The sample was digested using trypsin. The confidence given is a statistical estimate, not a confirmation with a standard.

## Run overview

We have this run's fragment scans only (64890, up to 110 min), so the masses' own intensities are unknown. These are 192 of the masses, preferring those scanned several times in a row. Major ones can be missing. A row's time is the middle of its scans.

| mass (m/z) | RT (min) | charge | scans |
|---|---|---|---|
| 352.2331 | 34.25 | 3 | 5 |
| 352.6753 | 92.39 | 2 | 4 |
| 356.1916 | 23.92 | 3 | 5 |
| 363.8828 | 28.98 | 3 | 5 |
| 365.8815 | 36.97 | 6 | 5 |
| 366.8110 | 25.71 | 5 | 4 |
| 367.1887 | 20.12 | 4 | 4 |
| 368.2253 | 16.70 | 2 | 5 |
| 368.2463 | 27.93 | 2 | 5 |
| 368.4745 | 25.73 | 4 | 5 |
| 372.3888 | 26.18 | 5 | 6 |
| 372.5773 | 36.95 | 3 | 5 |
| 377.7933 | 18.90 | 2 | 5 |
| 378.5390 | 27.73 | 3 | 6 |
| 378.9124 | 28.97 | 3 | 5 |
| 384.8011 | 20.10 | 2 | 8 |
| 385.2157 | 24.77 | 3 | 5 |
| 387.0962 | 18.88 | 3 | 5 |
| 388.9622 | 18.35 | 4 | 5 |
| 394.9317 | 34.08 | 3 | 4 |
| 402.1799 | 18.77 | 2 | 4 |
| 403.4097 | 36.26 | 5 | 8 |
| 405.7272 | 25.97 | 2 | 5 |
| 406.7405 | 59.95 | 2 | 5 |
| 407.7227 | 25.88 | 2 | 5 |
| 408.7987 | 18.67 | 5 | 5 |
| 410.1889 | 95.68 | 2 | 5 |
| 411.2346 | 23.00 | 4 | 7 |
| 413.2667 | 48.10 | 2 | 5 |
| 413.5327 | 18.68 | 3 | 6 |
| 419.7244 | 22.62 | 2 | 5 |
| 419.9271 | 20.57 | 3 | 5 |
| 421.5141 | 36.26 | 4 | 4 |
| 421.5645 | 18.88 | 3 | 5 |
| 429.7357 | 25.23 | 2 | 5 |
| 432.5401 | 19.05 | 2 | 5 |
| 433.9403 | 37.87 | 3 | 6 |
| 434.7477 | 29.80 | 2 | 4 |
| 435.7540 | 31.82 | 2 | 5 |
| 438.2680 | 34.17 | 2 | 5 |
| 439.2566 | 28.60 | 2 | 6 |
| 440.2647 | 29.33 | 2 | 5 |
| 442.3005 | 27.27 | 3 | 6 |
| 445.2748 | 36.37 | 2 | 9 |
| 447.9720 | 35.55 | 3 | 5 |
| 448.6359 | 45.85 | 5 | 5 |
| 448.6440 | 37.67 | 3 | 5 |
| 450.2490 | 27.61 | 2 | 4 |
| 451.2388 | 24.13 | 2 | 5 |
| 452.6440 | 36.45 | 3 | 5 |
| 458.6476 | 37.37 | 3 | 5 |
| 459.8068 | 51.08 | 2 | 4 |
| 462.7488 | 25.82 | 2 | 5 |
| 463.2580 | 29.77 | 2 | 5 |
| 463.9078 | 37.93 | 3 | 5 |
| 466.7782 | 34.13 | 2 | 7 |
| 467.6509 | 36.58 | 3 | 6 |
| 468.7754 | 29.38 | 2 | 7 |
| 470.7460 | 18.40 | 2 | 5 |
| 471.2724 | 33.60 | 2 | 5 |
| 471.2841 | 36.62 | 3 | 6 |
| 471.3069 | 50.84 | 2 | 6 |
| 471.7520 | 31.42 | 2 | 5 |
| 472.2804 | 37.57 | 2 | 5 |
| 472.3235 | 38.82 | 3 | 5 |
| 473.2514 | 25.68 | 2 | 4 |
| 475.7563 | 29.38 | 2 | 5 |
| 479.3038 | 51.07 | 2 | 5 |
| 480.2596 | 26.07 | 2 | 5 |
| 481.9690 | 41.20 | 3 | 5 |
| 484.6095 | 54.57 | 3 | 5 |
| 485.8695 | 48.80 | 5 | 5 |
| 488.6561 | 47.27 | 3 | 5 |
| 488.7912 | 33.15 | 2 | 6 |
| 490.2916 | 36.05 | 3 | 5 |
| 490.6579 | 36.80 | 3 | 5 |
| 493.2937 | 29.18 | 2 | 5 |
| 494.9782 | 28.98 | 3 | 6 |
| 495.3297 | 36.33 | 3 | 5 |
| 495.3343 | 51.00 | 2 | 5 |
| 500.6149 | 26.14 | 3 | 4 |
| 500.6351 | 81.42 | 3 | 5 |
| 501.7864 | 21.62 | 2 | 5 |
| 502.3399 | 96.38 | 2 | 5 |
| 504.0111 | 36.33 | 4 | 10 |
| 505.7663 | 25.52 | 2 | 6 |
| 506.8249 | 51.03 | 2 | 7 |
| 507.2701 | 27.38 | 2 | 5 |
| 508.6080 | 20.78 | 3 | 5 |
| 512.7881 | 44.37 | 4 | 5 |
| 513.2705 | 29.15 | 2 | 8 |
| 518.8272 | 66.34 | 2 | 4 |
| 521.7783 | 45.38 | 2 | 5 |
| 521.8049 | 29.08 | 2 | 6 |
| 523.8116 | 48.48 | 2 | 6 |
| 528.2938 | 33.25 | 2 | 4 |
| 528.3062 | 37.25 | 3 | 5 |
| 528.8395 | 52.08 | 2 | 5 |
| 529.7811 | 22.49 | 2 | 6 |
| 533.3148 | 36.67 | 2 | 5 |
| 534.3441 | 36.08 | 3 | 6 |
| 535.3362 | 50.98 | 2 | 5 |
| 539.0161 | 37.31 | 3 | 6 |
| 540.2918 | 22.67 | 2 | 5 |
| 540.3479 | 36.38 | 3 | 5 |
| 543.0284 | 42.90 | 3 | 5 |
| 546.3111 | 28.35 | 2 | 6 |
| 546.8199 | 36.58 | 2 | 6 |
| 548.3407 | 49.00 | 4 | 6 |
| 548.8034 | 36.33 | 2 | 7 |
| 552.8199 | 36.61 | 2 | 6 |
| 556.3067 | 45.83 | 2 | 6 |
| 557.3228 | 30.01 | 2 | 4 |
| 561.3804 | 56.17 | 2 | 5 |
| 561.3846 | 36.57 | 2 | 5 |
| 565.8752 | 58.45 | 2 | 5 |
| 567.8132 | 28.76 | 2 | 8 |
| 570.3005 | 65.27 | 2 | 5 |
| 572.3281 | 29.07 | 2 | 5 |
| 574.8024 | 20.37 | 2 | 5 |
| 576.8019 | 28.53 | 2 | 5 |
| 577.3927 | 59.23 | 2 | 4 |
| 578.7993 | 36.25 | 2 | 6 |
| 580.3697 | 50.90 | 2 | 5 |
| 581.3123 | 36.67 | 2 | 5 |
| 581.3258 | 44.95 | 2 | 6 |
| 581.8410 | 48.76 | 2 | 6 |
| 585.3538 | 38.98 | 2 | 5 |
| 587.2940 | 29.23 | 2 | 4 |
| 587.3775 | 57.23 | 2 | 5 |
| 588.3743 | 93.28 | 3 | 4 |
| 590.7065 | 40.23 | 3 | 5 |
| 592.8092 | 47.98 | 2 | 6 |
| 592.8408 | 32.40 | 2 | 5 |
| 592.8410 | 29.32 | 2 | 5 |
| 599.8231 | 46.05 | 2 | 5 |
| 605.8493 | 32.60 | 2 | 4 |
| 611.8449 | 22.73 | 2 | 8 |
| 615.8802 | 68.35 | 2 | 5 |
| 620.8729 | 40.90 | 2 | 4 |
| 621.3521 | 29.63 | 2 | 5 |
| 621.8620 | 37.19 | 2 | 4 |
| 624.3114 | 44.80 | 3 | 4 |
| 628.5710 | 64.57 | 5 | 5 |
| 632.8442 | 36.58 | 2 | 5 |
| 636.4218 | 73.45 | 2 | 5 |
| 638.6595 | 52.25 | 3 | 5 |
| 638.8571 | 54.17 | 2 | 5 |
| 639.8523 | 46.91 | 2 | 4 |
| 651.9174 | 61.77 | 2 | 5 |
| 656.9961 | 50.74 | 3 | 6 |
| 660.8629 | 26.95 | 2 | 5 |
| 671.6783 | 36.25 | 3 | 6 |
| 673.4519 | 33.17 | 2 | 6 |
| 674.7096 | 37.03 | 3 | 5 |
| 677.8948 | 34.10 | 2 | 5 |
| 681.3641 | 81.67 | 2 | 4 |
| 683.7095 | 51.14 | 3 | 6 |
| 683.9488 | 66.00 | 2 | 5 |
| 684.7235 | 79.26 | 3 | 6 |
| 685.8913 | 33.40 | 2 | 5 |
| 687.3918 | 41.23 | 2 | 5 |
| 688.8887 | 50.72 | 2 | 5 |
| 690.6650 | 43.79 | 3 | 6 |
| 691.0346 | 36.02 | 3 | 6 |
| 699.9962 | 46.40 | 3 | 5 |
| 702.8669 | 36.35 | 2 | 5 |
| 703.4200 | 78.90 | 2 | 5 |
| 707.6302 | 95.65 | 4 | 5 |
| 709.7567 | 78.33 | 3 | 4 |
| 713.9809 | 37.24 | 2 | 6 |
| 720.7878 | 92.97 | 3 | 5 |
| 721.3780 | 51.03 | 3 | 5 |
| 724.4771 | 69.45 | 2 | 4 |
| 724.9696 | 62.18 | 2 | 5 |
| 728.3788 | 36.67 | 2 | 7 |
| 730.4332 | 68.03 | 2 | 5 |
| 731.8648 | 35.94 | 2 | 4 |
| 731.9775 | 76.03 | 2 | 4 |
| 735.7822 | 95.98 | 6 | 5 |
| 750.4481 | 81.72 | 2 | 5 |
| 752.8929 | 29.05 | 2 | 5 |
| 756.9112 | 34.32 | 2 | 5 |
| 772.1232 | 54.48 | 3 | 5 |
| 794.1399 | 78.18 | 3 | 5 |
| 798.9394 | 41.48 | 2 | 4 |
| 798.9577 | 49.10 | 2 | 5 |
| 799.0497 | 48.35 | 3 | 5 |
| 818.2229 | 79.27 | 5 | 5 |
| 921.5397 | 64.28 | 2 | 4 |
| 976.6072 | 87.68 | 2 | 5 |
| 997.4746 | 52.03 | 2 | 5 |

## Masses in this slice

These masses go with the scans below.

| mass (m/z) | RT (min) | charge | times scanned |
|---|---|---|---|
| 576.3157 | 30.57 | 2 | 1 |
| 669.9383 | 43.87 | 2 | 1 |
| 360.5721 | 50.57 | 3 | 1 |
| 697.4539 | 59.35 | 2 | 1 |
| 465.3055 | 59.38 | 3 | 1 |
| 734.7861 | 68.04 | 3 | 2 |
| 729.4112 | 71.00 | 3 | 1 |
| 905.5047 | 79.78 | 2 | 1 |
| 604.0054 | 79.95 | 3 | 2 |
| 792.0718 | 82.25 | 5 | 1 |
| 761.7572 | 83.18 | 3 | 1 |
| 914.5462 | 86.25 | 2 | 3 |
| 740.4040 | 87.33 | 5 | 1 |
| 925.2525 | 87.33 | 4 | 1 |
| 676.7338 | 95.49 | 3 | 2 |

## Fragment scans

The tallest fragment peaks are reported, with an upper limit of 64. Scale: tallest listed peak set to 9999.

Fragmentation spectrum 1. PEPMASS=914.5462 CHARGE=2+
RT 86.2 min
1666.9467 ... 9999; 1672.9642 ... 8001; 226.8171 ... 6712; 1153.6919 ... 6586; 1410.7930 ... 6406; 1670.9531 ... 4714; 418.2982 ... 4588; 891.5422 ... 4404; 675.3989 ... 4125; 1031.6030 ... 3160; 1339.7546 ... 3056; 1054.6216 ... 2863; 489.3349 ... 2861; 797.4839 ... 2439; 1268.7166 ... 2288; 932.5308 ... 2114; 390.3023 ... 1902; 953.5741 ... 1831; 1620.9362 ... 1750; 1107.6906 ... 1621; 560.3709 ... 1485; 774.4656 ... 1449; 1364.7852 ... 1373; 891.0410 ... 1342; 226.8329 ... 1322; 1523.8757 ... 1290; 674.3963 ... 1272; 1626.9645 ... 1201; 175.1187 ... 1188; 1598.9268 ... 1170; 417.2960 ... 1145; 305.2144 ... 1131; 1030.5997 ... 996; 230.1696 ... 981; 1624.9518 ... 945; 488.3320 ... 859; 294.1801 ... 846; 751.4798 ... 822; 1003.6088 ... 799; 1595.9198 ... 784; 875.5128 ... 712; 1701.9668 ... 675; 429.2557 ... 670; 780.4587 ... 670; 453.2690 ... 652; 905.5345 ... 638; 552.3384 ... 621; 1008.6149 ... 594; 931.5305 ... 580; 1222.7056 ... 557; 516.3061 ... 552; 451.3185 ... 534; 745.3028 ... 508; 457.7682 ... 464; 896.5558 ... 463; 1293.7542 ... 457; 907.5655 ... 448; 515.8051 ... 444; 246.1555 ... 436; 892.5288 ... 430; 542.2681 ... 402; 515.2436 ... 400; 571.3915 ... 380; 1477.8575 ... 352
Marked peaks: 175.12: y1; 246.16: y2; 571.39: y5; 797.48: y7; 896.56: y8; 953.57: y9; 1054.62: y10; 1153.69: y11; 1268.72: y12; 1339.75: y13; 1410.79: y14; 418.30: b1; 489.33: b2; 560.37: b3; 675.40: b4; 774.47: b5; 875.51: b6; 932.53: b7; 1031.60: b8; 780.46: y7-NH3; 390.30: a1; 1003.61: a8; 905.53: prec-H2O++; 453.27: internal-PT(fo)LL; 552.34: internal-PT(fo)LLV; 305.21: whole tag
Call: (tmtpro)-LAADVTGVPT(fo)LLVAR
Match confidence: fairly confident
Not ruled out: none

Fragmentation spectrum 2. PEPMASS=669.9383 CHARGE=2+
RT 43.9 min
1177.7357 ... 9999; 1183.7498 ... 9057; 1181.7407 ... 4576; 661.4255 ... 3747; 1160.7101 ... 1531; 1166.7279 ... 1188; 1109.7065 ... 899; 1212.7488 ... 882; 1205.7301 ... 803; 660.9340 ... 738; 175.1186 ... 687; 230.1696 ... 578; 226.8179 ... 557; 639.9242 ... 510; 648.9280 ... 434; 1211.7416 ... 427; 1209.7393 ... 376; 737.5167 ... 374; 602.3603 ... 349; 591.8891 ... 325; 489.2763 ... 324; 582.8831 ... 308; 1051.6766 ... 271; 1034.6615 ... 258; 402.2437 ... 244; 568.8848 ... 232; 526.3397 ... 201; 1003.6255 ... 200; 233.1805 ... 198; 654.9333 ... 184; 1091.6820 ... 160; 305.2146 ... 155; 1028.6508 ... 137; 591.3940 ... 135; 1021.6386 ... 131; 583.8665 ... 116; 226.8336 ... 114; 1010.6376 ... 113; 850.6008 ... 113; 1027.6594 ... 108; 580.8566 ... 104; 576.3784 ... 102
Marked peaks: 175.12: y1; 402.24: y4; 489.28: y5; 602.36: y6; 737.52: b1; 850.60: b2; 1051.68: b5; 526.34: b5++; 582.88: b6++; 660.93: prec-H2O++; 661.43: prec-NH3++; 305.21: whole tag
Call: (tmtpro)-K(tmtpro)LSGGIR
Match confidence: confident
Not ruled out: none

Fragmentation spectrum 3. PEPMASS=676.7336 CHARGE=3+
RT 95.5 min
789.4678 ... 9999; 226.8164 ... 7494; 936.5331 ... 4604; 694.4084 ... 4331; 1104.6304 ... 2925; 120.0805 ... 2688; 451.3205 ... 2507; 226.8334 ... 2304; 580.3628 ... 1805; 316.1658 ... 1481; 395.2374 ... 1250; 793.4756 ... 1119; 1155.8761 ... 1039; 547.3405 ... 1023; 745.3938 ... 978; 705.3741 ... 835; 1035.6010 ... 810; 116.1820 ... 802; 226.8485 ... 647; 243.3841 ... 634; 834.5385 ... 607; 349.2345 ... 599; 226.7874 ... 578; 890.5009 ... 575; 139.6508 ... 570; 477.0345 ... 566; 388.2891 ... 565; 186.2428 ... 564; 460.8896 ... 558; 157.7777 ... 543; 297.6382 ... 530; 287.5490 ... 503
Marked peaks: 451.32: y1; 580.36: y2; 694.41: y3; 793.48: y4; 547.34: b2; 789.47: b4; 936.53: b5; 1035.60: b6; 1104.63: b7-H2O; 120.08: F immonium
Call: (tmtpro)-LEELFVSLVNEK(tmtpro)
Match confidence: confident
Not ruled out: none

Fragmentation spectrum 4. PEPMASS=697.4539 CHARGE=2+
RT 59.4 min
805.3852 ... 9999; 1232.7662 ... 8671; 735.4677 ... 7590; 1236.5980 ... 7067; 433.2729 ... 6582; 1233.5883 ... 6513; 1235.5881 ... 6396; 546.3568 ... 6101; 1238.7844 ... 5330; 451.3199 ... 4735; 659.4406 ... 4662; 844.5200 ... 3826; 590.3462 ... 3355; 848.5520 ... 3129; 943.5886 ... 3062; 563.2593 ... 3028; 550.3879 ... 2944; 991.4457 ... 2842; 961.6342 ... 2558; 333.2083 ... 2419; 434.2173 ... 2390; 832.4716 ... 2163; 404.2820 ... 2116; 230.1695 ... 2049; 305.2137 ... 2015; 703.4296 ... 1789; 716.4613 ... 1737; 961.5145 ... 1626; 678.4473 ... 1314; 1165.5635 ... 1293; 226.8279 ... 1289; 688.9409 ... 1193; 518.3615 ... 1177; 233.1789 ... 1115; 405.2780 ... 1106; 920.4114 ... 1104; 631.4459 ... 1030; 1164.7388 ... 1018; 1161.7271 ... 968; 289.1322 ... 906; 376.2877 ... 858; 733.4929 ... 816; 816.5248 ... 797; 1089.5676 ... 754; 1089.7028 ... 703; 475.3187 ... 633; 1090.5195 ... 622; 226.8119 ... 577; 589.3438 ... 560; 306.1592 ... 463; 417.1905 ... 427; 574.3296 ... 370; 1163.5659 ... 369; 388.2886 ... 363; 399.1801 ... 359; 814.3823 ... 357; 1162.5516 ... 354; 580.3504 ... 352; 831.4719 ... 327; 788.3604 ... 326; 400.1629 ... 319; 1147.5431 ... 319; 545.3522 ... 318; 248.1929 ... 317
Marked peaks: 451.32: y1; 550.39: y2; 678.45: y3; 735.47: y4; 848.55: y5; 961.63: y6; 433.27: b1; 546.36: b2; 659.44: b3; 716.46: b4; 844.52: b5; 943.59: b6; 405.28: a1; 518.36: a2; 631.45: a3; 816.52: a5; 688.94: prec-NH3++; 305.21: whole tag
Call: (tmtpro)-QLIGQVK(tmtpro)
Match confidence: leaning
Not ruled out: (tmtpro)-QILGQVK(tmtpro) (doubtful)
Likely interfering peptide: (tmtpro)-VADLEEQMR (2+), giving 306.16: y2; 434.22: y3; 475.32: b2; 563.26: y4; 590.35: b3; 703.43: b4; 805.39: y6; 832.47: b5; 920.41: y7; 961.51: b6; 991.45: y8; 1089.57: b7

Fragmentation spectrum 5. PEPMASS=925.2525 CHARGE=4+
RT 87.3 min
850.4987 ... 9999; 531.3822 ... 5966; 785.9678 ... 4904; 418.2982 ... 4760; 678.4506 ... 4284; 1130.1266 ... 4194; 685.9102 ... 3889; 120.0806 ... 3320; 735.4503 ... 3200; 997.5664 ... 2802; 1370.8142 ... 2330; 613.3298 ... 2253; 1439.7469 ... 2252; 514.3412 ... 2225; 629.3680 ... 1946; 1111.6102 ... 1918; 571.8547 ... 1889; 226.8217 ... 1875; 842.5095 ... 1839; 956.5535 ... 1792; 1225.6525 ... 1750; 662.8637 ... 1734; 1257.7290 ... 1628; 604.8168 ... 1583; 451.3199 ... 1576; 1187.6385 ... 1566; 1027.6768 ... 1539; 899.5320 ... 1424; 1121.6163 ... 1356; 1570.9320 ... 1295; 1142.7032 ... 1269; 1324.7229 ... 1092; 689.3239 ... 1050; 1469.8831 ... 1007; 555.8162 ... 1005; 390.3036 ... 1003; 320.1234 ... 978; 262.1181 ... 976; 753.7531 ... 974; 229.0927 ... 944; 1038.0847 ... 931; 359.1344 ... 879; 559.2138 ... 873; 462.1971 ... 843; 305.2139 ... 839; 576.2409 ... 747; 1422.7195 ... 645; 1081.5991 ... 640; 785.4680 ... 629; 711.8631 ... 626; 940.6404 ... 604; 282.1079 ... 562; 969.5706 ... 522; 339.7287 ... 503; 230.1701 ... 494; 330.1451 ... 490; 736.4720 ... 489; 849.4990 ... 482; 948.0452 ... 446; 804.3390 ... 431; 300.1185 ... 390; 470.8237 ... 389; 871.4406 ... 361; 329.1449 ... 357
Marked peaks: 451.32: y1; 940.64: y3; 470.82: y3++; 1027.68: y4; 514.34: y4++; 1142.70: y5; 571.85: y5++; 1257.73: y6; 629.37: y6++; 1370.81: y7; 685.91: y7++; 1469.88: y8; 735.45: y8++; 1570.93: y9; 785.97: y9++; 842.51: y10++; 899.53: y11++; 956.55: y12++; 1038.08: y13++; 1081.60: y14++; 1130.13: y15++; 753.75: y15+++; 1187.64: y16++; 418.30: b1; 531.38: b2; 678.45: b3; 850.50: b5; 997.57: b6; 1111.61: b7; 1225.65: b8; 1324.72: b9; 1439.75: b10; 948.05: y12-NH3++; 1121.62: y15-NH3++; 1422.72: b10-NH3; 390.30: a1; 969.57: a6; 229.09: internal-NN; 262.12: internal-FN; 282.11: internal-DPS-H2O; 300.12: internal-DPS; 320.12: internal-FGD; 329.14: internal-NVD; 462.20: internal-PSYN; 576.24: internal-PSYNN; 689.32: internal-PSYNNL; 120.08: F immonium; 305.21: whole tag
Call: (tmtpro)-ILFGDFNNVDPSYNNLTVLDDSGK(tmtpro)K(tmtpro)
Match confidence: confident
Not ruled out: none

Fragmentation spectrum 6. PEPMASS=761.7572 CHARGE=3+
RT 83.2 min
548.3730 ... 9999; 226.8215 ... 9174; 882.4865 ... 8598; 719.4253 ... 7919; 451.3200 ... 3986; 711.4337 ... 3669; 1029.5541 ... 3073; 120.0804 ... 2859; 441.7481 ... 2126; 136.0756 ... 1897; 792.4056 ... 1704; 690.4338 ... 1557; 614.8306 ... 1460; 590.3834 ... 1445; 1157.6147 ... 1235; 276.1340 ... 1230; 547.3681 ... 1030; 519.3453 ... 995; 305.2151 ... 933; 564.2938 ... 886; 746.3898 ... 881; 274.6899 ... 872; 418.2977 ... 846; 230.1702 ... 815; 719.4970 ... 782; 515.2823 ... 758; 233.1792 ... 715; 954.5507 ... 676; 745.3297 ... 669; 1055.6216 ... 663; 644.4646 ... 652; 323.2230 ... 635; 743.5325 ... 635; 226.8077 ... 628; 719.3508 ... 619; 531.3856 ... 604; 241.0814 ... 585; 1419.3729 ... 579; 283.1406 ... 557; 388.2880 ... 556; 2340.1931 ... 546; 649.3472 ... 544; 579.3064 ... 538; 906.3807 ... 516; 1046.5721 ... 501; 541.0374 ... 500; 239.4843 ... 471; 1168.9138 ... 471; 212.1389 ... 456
Marked peaks: 451.32: y1; 548.37: y2; 274.69: y2++; 711.43: y3; 954.55: y6; 519.35: b2; 590.38: b3; 719.43: b4; 882.49: b5; 1029.55: b6; 1157.61: b7; 276.13: internal-FQ; 120.08: F immonium; 136.08: Y immonium; 305.22: whole tag
Call: (tmtpro)-TIAEYFQATSGVYPK(tmtpro)
Match confidence: confident
Not ruled out: none

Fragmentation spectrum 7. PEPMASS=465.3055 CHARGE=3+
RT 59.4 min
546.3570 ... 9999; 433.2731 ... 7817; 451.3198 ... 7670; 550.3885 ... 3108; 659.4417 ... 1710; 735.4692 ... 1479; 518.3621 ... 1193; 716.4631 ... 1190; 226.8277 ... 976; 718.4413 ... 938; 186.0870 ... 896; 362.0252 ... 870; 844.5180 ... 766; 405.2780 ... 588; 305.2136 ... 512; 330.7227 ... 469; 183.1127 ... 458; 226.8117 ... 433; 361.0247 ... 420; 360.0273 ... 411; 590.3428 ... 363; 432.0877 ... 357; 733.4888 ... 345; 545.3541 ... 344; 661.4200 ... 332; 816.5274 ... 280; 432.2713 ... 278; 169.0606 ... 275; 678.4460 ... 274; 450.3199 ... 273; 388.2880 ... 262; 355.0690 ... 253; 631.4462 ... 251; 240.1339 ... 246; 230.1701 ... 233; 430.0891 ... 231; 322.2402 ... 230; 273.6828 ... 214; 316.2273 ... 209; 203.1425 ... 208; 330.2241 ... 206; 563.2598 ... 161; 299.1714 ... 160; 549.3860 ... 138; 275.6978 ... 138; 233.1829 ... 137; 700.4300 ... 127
Marked peaks: 451.32: y1; 550.39: y2; 275.70: y2++; 678.45: y3; 735.47: y4; 433.27: b1; 546.36: b2; 659.44: b3; 716.46: b4; 844.52: b5; 661.42: y3-NH3; 718.44: y4-NH3; 405.28: a1; 518.36: a2; 631.45: a3; 816.53: a5; 186.09: internal-GQ; 299.17: internal-IGQ; 305.21: whole tag
Call: (tmtpro)-QLIGQVK(tmtpro)
Match confidence: leaning
Not ruled out: (tmtpro)-QILGQVK(tmtpro) (doubtful)

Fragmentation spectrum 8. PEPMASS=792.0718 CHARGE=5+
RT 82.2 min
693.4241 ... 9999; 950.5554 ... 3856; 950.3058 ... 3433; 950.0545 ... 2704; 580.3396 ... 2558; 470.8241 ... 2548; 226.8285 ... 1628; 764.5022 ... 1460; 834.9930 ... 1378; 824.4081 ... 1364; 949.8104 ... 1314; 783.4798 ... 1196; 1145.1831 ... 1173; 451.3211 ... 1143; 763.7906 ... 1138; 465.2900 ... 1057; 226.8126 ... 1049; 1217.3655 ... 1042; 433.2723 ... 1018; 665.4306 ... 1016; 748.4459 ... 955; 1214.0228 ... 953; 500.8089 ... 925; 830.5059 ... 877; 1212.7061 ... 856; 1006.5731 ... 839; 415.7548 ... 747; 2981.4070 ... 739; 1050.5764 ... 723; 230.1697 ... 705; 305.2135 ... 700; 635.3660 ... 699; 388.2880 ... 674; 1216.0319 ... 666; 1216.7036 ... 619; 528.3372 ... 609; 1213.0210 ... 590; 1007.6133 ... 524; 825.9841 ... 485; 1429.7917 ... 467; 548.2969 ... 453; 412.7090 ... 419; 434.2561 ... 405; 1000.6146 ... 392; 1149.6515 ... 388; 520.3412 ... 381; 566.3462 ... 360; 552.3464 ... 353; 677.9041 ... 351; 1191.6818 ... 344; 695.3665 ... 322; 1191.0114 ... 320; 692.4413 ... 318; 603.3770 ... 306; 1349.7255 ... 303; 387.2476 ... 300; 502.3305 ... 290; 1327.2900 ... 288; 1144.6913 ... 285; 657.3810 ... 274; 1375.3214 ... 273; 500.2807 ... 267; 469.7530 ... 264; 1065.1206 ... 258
Marked peaks: 451.32: y1; 470.82: y3++; 1144.69: y12++; 434.26: b1; 548.30: b2; 695.37: b3; 824.41: b4; 1050.58: b6; 1149.65: b7; 834.99: b9++; 825.98: b9-H2O++; 305.21: whole tag
Call: (tmtpro)-ENFELLVSK(tmtpro)PTVVFK(tmtpro)EENGK(tmtpro)K(tmtpro)
Match confidence: fairly confident
Not ruled out: none

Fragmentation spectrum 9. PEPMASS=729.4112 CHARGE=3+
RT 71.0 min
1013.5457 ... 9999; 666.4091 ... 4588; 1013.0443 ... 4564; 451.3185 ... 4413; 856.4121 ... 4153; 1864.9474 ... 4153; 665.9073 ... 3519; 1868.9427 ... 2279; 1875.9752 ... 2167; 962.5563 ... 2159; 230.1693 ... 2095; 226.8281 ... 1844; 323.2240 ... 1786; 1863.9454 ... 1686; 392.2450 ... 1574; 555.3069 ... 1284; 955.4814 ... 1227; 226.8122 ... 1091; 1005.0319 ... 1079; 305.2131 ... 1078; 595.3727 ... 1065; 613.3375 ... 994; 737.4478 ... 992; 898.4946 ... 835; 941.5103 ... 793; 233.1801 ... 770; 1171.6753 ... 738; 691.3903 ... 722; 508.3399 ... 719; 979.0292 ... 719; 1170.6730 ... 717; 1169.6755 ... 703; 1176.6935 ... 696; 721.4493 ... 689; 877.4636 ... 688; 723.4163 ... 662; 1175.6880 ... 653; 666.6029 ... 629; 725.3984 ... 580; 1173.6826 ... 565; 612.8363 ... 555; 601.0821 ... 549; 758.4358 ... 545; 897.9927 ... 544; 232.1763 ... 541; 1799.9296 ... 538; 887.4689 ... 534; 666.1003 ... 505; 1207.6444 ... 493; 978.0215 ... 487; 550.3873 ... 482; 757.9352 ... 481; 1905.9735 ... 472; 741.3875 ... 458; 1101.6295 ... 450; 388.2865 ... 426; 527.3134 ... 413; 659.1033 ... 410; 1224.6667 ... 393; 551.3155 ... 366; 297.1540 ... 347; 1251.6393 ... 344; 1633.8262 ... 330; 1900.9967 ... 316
Marked peaks: 451.32: y1; 508.34: y2; 595.37: y3; 666.41: y4; 737.45: y5; 962.56: y7; 665.91: y10++; 723.42: y11++; 897.99: y13++; 392.25: b1; 555.31: b2; 741.39: b3; 856.41: b4; 955.48: b5; 1224.67: b7; 612.84: b7++; 725.40: b9++; 1101.63: y8-NH3; 551.32: y8-NH3++; 1207.64: b7-NH3; 527.31: a2; 297.15: internal-PQA; 305.21: whole tag; 898.49: y13++ isotope
Call: (tmtpro)-SYWDVLRPQAASGK(tmtpro)
Match confidence: confident
Not ruled out: none

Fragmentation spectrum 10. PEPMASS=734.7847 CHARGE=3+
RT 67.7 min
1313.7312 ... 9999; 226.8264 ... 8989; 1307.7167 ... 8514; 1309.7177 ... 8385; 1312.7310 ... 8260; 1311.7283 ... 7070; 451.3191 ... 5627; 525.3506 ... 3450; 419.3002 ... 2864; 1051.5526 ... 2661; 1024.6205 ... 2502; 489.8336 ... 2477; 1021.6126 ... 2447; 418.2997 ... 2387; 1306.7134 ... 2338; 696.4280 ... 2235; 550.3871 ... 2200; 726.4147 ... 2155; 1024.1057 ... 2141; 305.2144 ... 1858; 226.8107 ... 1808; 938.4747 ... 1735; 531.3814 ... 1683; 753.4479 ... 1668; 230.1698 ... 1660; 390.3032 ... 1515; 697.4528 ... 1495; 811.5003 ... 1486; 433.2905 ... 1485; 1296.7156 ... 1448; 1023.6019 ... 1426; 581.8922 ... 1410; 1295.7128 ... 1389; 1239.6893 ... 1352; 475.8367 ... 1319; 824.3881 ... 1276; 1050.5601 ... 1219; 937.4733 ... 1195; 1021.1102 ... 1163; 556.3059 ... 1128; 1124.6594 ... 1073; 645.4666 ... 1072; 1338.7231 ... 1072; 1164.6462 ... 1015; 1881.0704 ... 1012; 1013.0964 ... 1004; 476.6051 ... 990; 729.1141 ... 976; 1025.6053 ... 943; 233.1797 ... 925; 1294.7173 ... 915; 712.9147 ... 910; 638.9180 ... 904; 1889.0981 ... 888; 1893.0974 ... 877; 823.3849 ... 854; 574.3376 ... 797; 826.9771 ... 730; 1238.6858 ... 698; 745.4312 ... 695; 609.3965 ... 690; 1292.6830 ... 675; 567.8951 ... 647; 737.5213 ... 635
Marked peaks: 451.32: y1; 550.39: y2; 697.45: y3; 811.50: y4; 737.52: b1; 433.29: b3++; 489.83: b4++; 525.35: b5++; 581.89: b6++; 638.92: b7++; 696.43: b8++; 753.45: b9++; 826.98: b10++; 729.11: prec-NH3+++; 305.21: whole tag
Call: (tmtpro)-K(tmtpro)AGIALNDNFVK(tmtpro)
Match confidence: confident
Not ruled out: none

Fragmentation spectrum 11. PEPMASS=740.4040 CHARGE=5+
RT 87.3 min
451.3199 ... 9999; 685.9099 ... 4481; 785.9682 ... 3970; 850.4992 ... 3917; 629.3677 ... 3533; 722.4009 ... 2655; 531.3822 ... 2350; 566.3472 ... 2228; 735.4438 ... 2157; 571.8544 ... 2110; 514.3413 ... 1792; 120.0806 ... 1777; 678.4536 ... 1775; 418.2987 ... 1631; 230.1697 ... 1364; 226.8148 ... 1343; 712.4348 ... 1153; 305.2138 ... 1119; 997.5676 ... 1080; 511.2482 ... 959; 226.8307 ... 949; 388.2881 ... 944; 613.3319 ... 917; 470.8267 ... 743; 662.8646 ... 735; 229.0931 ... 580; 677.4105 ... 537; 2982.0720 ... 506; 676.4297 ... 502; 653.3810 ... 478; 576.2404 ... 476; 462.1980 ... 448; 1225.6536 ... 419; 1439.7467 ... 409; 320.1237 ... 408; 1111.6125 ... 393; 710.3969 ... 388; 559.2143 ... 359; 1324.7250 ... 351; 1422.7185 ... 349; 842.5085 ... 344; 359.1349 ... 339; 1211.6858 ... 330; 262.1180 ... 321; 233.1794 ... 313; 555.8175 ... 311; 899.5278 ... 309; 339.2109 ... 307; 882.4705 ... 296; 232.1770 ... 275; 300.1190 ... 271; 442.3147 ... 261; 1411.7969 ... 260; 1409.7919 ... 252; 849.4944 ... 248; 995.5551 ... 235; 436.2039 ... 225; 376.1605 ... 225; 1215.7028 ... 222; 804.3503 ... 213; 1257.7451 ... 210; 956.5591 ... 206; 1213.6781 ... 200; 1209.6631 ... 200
Same neutral mass as scan 5, in a different charge state and at about the same time. Recurring here: that scan's y5++, y6++, y7++, y8++, y9++, y10++, y11++ and y12++.
Marked peaks: 451.32: y1; 442.31: y2++; 470.83: y3++; 514.34: y4++; 571.85: y5++; 629.37: y6++; 685.91: y7++; 735.44: y8++; 785.97: y9++; 842.51: y10++; 899.53: y11++; 956.56: y12++; 418.30: b1; 531.38: b2; 678.45: b3; 850.50: b5; 997.57: b6; 1111.61: b7; 1225.65: b8; 1324.73: b9; 1439.75: b10; 1422.72: b10-NH3; 229.09: internal-NN; 262.12: internal-FN; 300.12: internal-DPS; 320.12: internal-FGD; 376.16: internal-FNN; 462.20: internal-PSYN; 576.24: internal-PSYNN; 120.08: F immonium; 305.21: whole tag
Call: (tmtpro)-ILFGDFNNVDPSYNNLTVLDDSGK(tmtpro)K(tmtpro)
Match confidence: confident
Not ruled out: none

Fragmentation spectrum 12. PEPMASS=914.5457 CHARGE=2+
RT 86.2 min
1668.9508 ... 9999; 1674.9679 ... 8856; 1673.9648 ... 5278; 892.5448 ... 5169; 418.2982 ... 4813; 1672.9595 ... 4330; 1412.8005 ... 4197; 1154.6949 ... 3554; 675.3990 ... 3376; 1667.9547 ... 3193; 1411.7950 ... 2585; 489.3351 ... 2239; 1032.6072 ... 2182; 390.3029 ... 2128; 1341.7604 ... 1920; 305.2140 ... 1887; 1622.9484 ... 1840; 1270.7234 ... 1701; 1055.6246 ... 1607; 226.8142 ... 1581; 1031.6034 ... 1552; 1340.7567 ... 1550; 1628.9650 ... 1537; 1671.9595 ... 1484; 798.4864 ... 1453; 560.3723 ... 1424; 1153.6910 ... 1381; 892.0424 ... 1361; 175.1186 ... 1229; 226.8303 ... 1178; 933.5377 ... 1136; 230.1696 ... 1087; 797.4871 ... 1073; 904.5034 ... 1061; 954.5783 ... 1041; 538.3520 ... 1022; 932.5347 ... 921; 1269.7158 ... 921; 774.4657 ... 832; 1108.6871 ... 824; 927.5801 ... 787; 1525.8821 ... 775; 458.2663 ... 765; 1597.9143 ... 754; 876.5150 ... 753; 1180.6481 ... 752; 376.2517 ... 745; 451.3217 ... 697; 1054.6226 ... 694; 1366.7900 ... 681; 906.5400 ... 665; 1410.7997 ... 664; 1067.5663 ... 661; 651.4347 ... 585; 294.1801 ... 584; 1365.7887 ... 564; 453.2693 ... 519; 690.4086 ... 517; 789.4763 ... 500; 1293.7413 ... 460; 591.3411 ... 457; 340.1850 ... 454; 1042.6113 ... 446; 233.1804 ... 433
Same precursor as scan 1 and at about the same time. Shared peaks include that scan's b5, b7, b8, y1, y7, y10, y11 and y14.
Marked peaks: 175.12: y1; 797.49: y7; 1054.62: y10; 1153.69: y11; 1410.80: y14; 418.30: b1; 489.34: b2; 560.37: b3; 675.40: b4; 774.47: b5; 932.53: b7; 1031.60: b8; 390.30: a1; 340.19: internal-PT(fo)L; 453.27: internal-PT(fo)LL; 305.21: whole tag
Call: (tmtpro)-LAADVTGVPT(fo)LLVAR
Match confidence: leaning
Not ruled out: none

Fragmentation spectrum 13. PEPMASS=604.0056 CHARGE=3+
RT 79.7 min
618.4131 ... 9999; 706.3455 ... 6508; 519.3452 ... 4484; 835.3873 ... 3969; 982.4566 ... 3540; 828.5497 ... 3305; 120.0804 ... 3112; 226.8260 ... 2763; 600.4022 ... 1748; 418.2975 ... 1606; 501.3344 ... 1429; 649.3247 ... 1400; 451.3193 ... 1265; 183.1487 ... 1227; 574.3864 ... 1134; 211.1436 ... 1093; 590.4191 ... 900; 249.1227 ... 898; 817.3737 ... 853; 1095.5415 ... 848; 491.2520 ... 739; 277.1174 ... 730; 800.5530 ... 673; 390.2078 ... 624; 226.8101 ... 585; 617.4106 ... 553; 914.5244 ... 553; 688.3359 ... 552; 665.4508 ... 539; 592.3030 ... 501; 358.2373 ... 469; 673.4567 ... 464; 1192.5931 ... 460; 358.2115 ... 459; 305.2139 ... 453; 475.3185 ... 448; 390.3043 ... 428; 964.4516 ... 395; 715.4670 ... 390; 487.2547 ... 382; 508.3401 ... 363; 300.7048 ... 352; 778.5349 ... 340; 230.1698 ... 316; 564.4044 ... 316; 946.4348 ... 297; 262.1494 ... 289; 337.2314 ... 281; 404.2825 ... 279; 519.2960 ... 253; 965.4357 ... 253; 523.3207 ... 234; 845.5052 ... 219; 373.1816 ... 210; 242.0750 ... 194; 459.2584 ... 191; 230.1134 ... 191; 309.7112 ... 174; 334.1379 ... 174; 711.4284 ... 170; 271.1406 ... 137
Marked peaks: 262.15: y2; 390.21: y3; 491.25: y4; 592.30: y5; 649.32: y6; 706.35: y7; 835.39: y8; 982.46: y9; 1095.54: y10; 1192.59: y11; 418.30: b1; 519.35: b2; 618.41: b3; 715.47: b4; 828.55: b5; 373.18: y3-NH3; 688.34: y7-H2O; 817.37: y8-H2O; 964.45: y9-H2O; 965.44: y9-NH3; 501.33: b2-H2O; 600.40: b3-H2O; 390.30: a1; 590.42: a3; 800.55: a5; 183.15: internal-PL-CO; 211.14: internal-PL; 230.11: internal-TQ; 249.12: internal-FE-CO; 277.12: internal-FE; 334.14: internal-FEG; 358.21: internal-PLF; 487.25: internal-PLFE; 120.08: F immonium; 305.21: whole tag
Call: (tmtpro)-LTVPLFEGGTTQSR
Match confidence: confident
Not ruled out: none

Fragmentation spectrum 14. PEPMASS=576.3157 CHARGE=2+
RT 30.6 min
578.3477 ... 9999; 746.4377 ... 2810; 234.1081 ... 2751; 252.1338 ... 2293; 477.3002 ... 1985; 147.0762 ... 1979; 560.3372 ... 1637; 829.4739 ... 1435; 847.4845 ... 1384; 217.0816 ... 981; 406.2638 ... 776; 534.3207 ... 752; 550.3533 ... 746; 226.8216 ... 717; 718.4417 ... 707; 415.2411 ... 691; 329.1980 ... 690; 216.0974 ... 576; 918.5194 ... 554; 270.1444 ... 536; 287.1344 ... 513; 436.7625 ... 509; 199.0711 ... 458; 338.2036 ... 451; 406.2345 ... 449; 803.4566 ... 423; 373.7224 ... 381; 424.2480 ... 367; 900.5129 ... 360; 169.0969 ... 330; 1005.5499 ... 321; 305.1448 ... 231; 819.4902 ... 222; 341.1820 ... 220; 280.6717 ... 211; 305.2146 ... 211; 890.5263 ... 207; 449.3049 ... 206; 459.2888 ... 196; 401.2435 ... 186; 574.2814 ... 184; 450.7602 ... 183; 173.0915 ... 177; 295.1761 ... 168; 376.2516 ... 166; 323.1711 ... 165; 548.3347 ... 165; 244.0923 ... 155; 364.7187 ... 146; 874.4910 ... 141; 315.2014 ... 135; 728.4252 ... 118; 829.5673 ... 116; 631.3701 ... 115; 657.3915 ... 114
Marked peaks: 147.08: y1; 234.11: y2; 305.14: y3; 574.28: y6; 406.26: b1; 477.30: b2; 578.35: b3; 746.44: b5; 847.48: b6; 918.52: b7; 1005.55: b8; 216.10: y2-H2O; 217.08: y2-NH3; 287.13: y3-H2O; 459.29: b2-H2O; 560.34: b3-H2O; 657.39: b4-H2O; 728.43: b5-H2O; 829.47: b6-H2O; 900.51: b7-H2O; 449.30: a2; 550.35: a3; 718.44: a5; 819.49: a6; 890.53: a7; 169.10: internal-PA; 173.09: internal-AT; 252.13: internal-ATP-H2O; 270.14: internal-ATP; 341.18: internal-ATPA; 305.21: whole tag
Call: (tmtpro)-TATPATASQ
Match confidence: confident
Not ruled out: none

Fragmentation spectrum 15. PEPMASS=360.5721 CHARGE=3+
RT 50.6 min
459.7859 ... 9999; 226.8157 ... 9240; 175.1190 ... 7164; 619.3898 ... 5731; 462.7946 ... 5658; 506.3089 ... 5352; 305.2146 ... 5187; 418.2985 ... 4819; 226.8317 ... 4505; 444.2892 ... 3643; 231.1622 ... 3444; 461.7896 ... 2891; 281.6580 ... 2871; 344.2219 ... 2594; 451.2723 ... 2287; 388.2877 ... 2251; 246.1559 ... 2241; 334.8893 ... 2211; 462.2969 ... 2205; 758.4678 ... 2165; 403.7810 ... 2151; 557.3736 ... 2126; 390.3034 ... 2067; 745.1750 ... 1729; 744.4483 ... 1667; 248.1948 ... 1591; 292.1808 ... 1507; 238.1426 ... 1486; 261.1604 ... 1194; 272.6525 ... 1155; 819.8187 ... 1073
Marked peaks: no assignments
Call: unassigned

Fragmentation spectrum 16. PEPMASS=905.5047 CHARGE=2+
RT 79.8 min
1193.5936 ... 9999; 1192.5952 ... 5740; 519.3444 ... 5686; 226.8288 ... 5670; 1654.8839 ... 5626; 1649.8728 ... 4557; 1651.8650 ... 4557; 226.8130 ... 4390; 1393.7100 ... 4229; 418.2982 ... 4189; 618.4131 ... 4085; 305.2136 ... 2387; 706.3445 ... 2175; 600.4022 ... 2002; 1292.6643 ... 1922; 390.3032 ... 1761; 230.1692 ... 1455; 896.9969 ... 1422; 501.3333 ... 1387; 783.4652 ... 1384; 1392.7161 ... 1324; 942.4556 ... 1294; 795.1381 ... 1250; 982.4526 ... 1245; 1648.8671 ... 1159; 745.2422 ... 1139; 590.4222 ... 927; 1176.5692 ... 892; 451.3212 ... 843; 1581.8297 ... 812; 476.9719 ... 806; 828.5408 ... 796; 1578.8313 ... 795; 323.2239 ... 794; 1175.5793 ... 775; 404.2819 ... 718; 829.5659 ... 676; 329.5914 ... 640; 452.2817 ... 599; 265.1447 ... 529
The same neutral mass as scan 13, in a different charge state and at about the same time. The peaks in common include scan 13's b1, b2, b3, b5, y7, y9 and y11.
Marked peaks: 706.34: y7; 982.45: y9; 1192.60: y11; 1392.72: y13; 418.30: b1; 519.34: b2; 618.41: b3; 828.54: b5; 1175.58: y11-NH3; 501.33: b2-H2O; 600.40: b3-H2O; 390.30: a1; 590.42: a3; 897.00: prec-NH3++; 305.21: whole tag
Call: (tmtpro)-LTVPLFEGGTTQSR
Match confidence: fairly confident
Not ruled out: none

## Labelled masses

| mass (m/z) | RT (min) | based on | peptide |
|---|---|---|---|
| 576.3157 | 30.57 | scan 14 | (tmtpro)-TATPATASQ |
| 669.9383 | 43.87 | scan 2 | (tmtpro)-K(tmtpro)LSGGIR |
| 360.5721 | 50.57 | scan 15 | unknown |
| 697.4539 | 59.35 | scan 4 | (tmtpro)-QLIGQVK(tmtpro) (I or L uncertain) |
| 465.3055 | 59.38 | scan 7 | (tmtpro)-QLIGQVK(tmtpro) (I or L uncertain) |
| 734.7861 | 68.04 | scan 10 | (tmtpro)-K(tmtpro)AGIALNDNFVK(tmtpro) |
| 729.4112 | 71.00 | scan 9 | (tmtpro)-SYWDVLRPQAASGK(tmtpro) |
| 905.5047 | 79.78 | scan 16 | (tmtpro)-LTVPLFEGGTTQSR |
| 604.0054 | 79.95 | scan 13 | (tmtpro)-LTVPLFEGGTTQSR |
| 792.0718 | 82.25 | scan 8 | (tmtpro)-ENFELLVSK(tmtpro)PTVVFK(tmtpro)EENGK(tmtpro)K(tmtpro) |
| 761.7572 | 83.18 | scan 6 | (tmtpro)-TIAEYFQATSGVYPK(tmtpro) |
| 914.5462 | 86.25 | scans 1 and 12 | (tmtpro)-LAADVTGVPT(fo)LLVAR |
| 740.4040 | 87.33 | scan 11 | (tmtpro)-ILFGDFNNVDPSYNNLTVLDDSGK(tmtpro)K(tmtpro) |
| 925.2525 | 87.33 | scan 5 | (tmtpro)-ILFGDFNNVDPSYNNLTVLDDSGK(tmtpro)K(tmtpro) |
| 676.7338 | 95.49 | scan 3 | (tmtpro)-LEELFVSLVNEK(tmtpro) |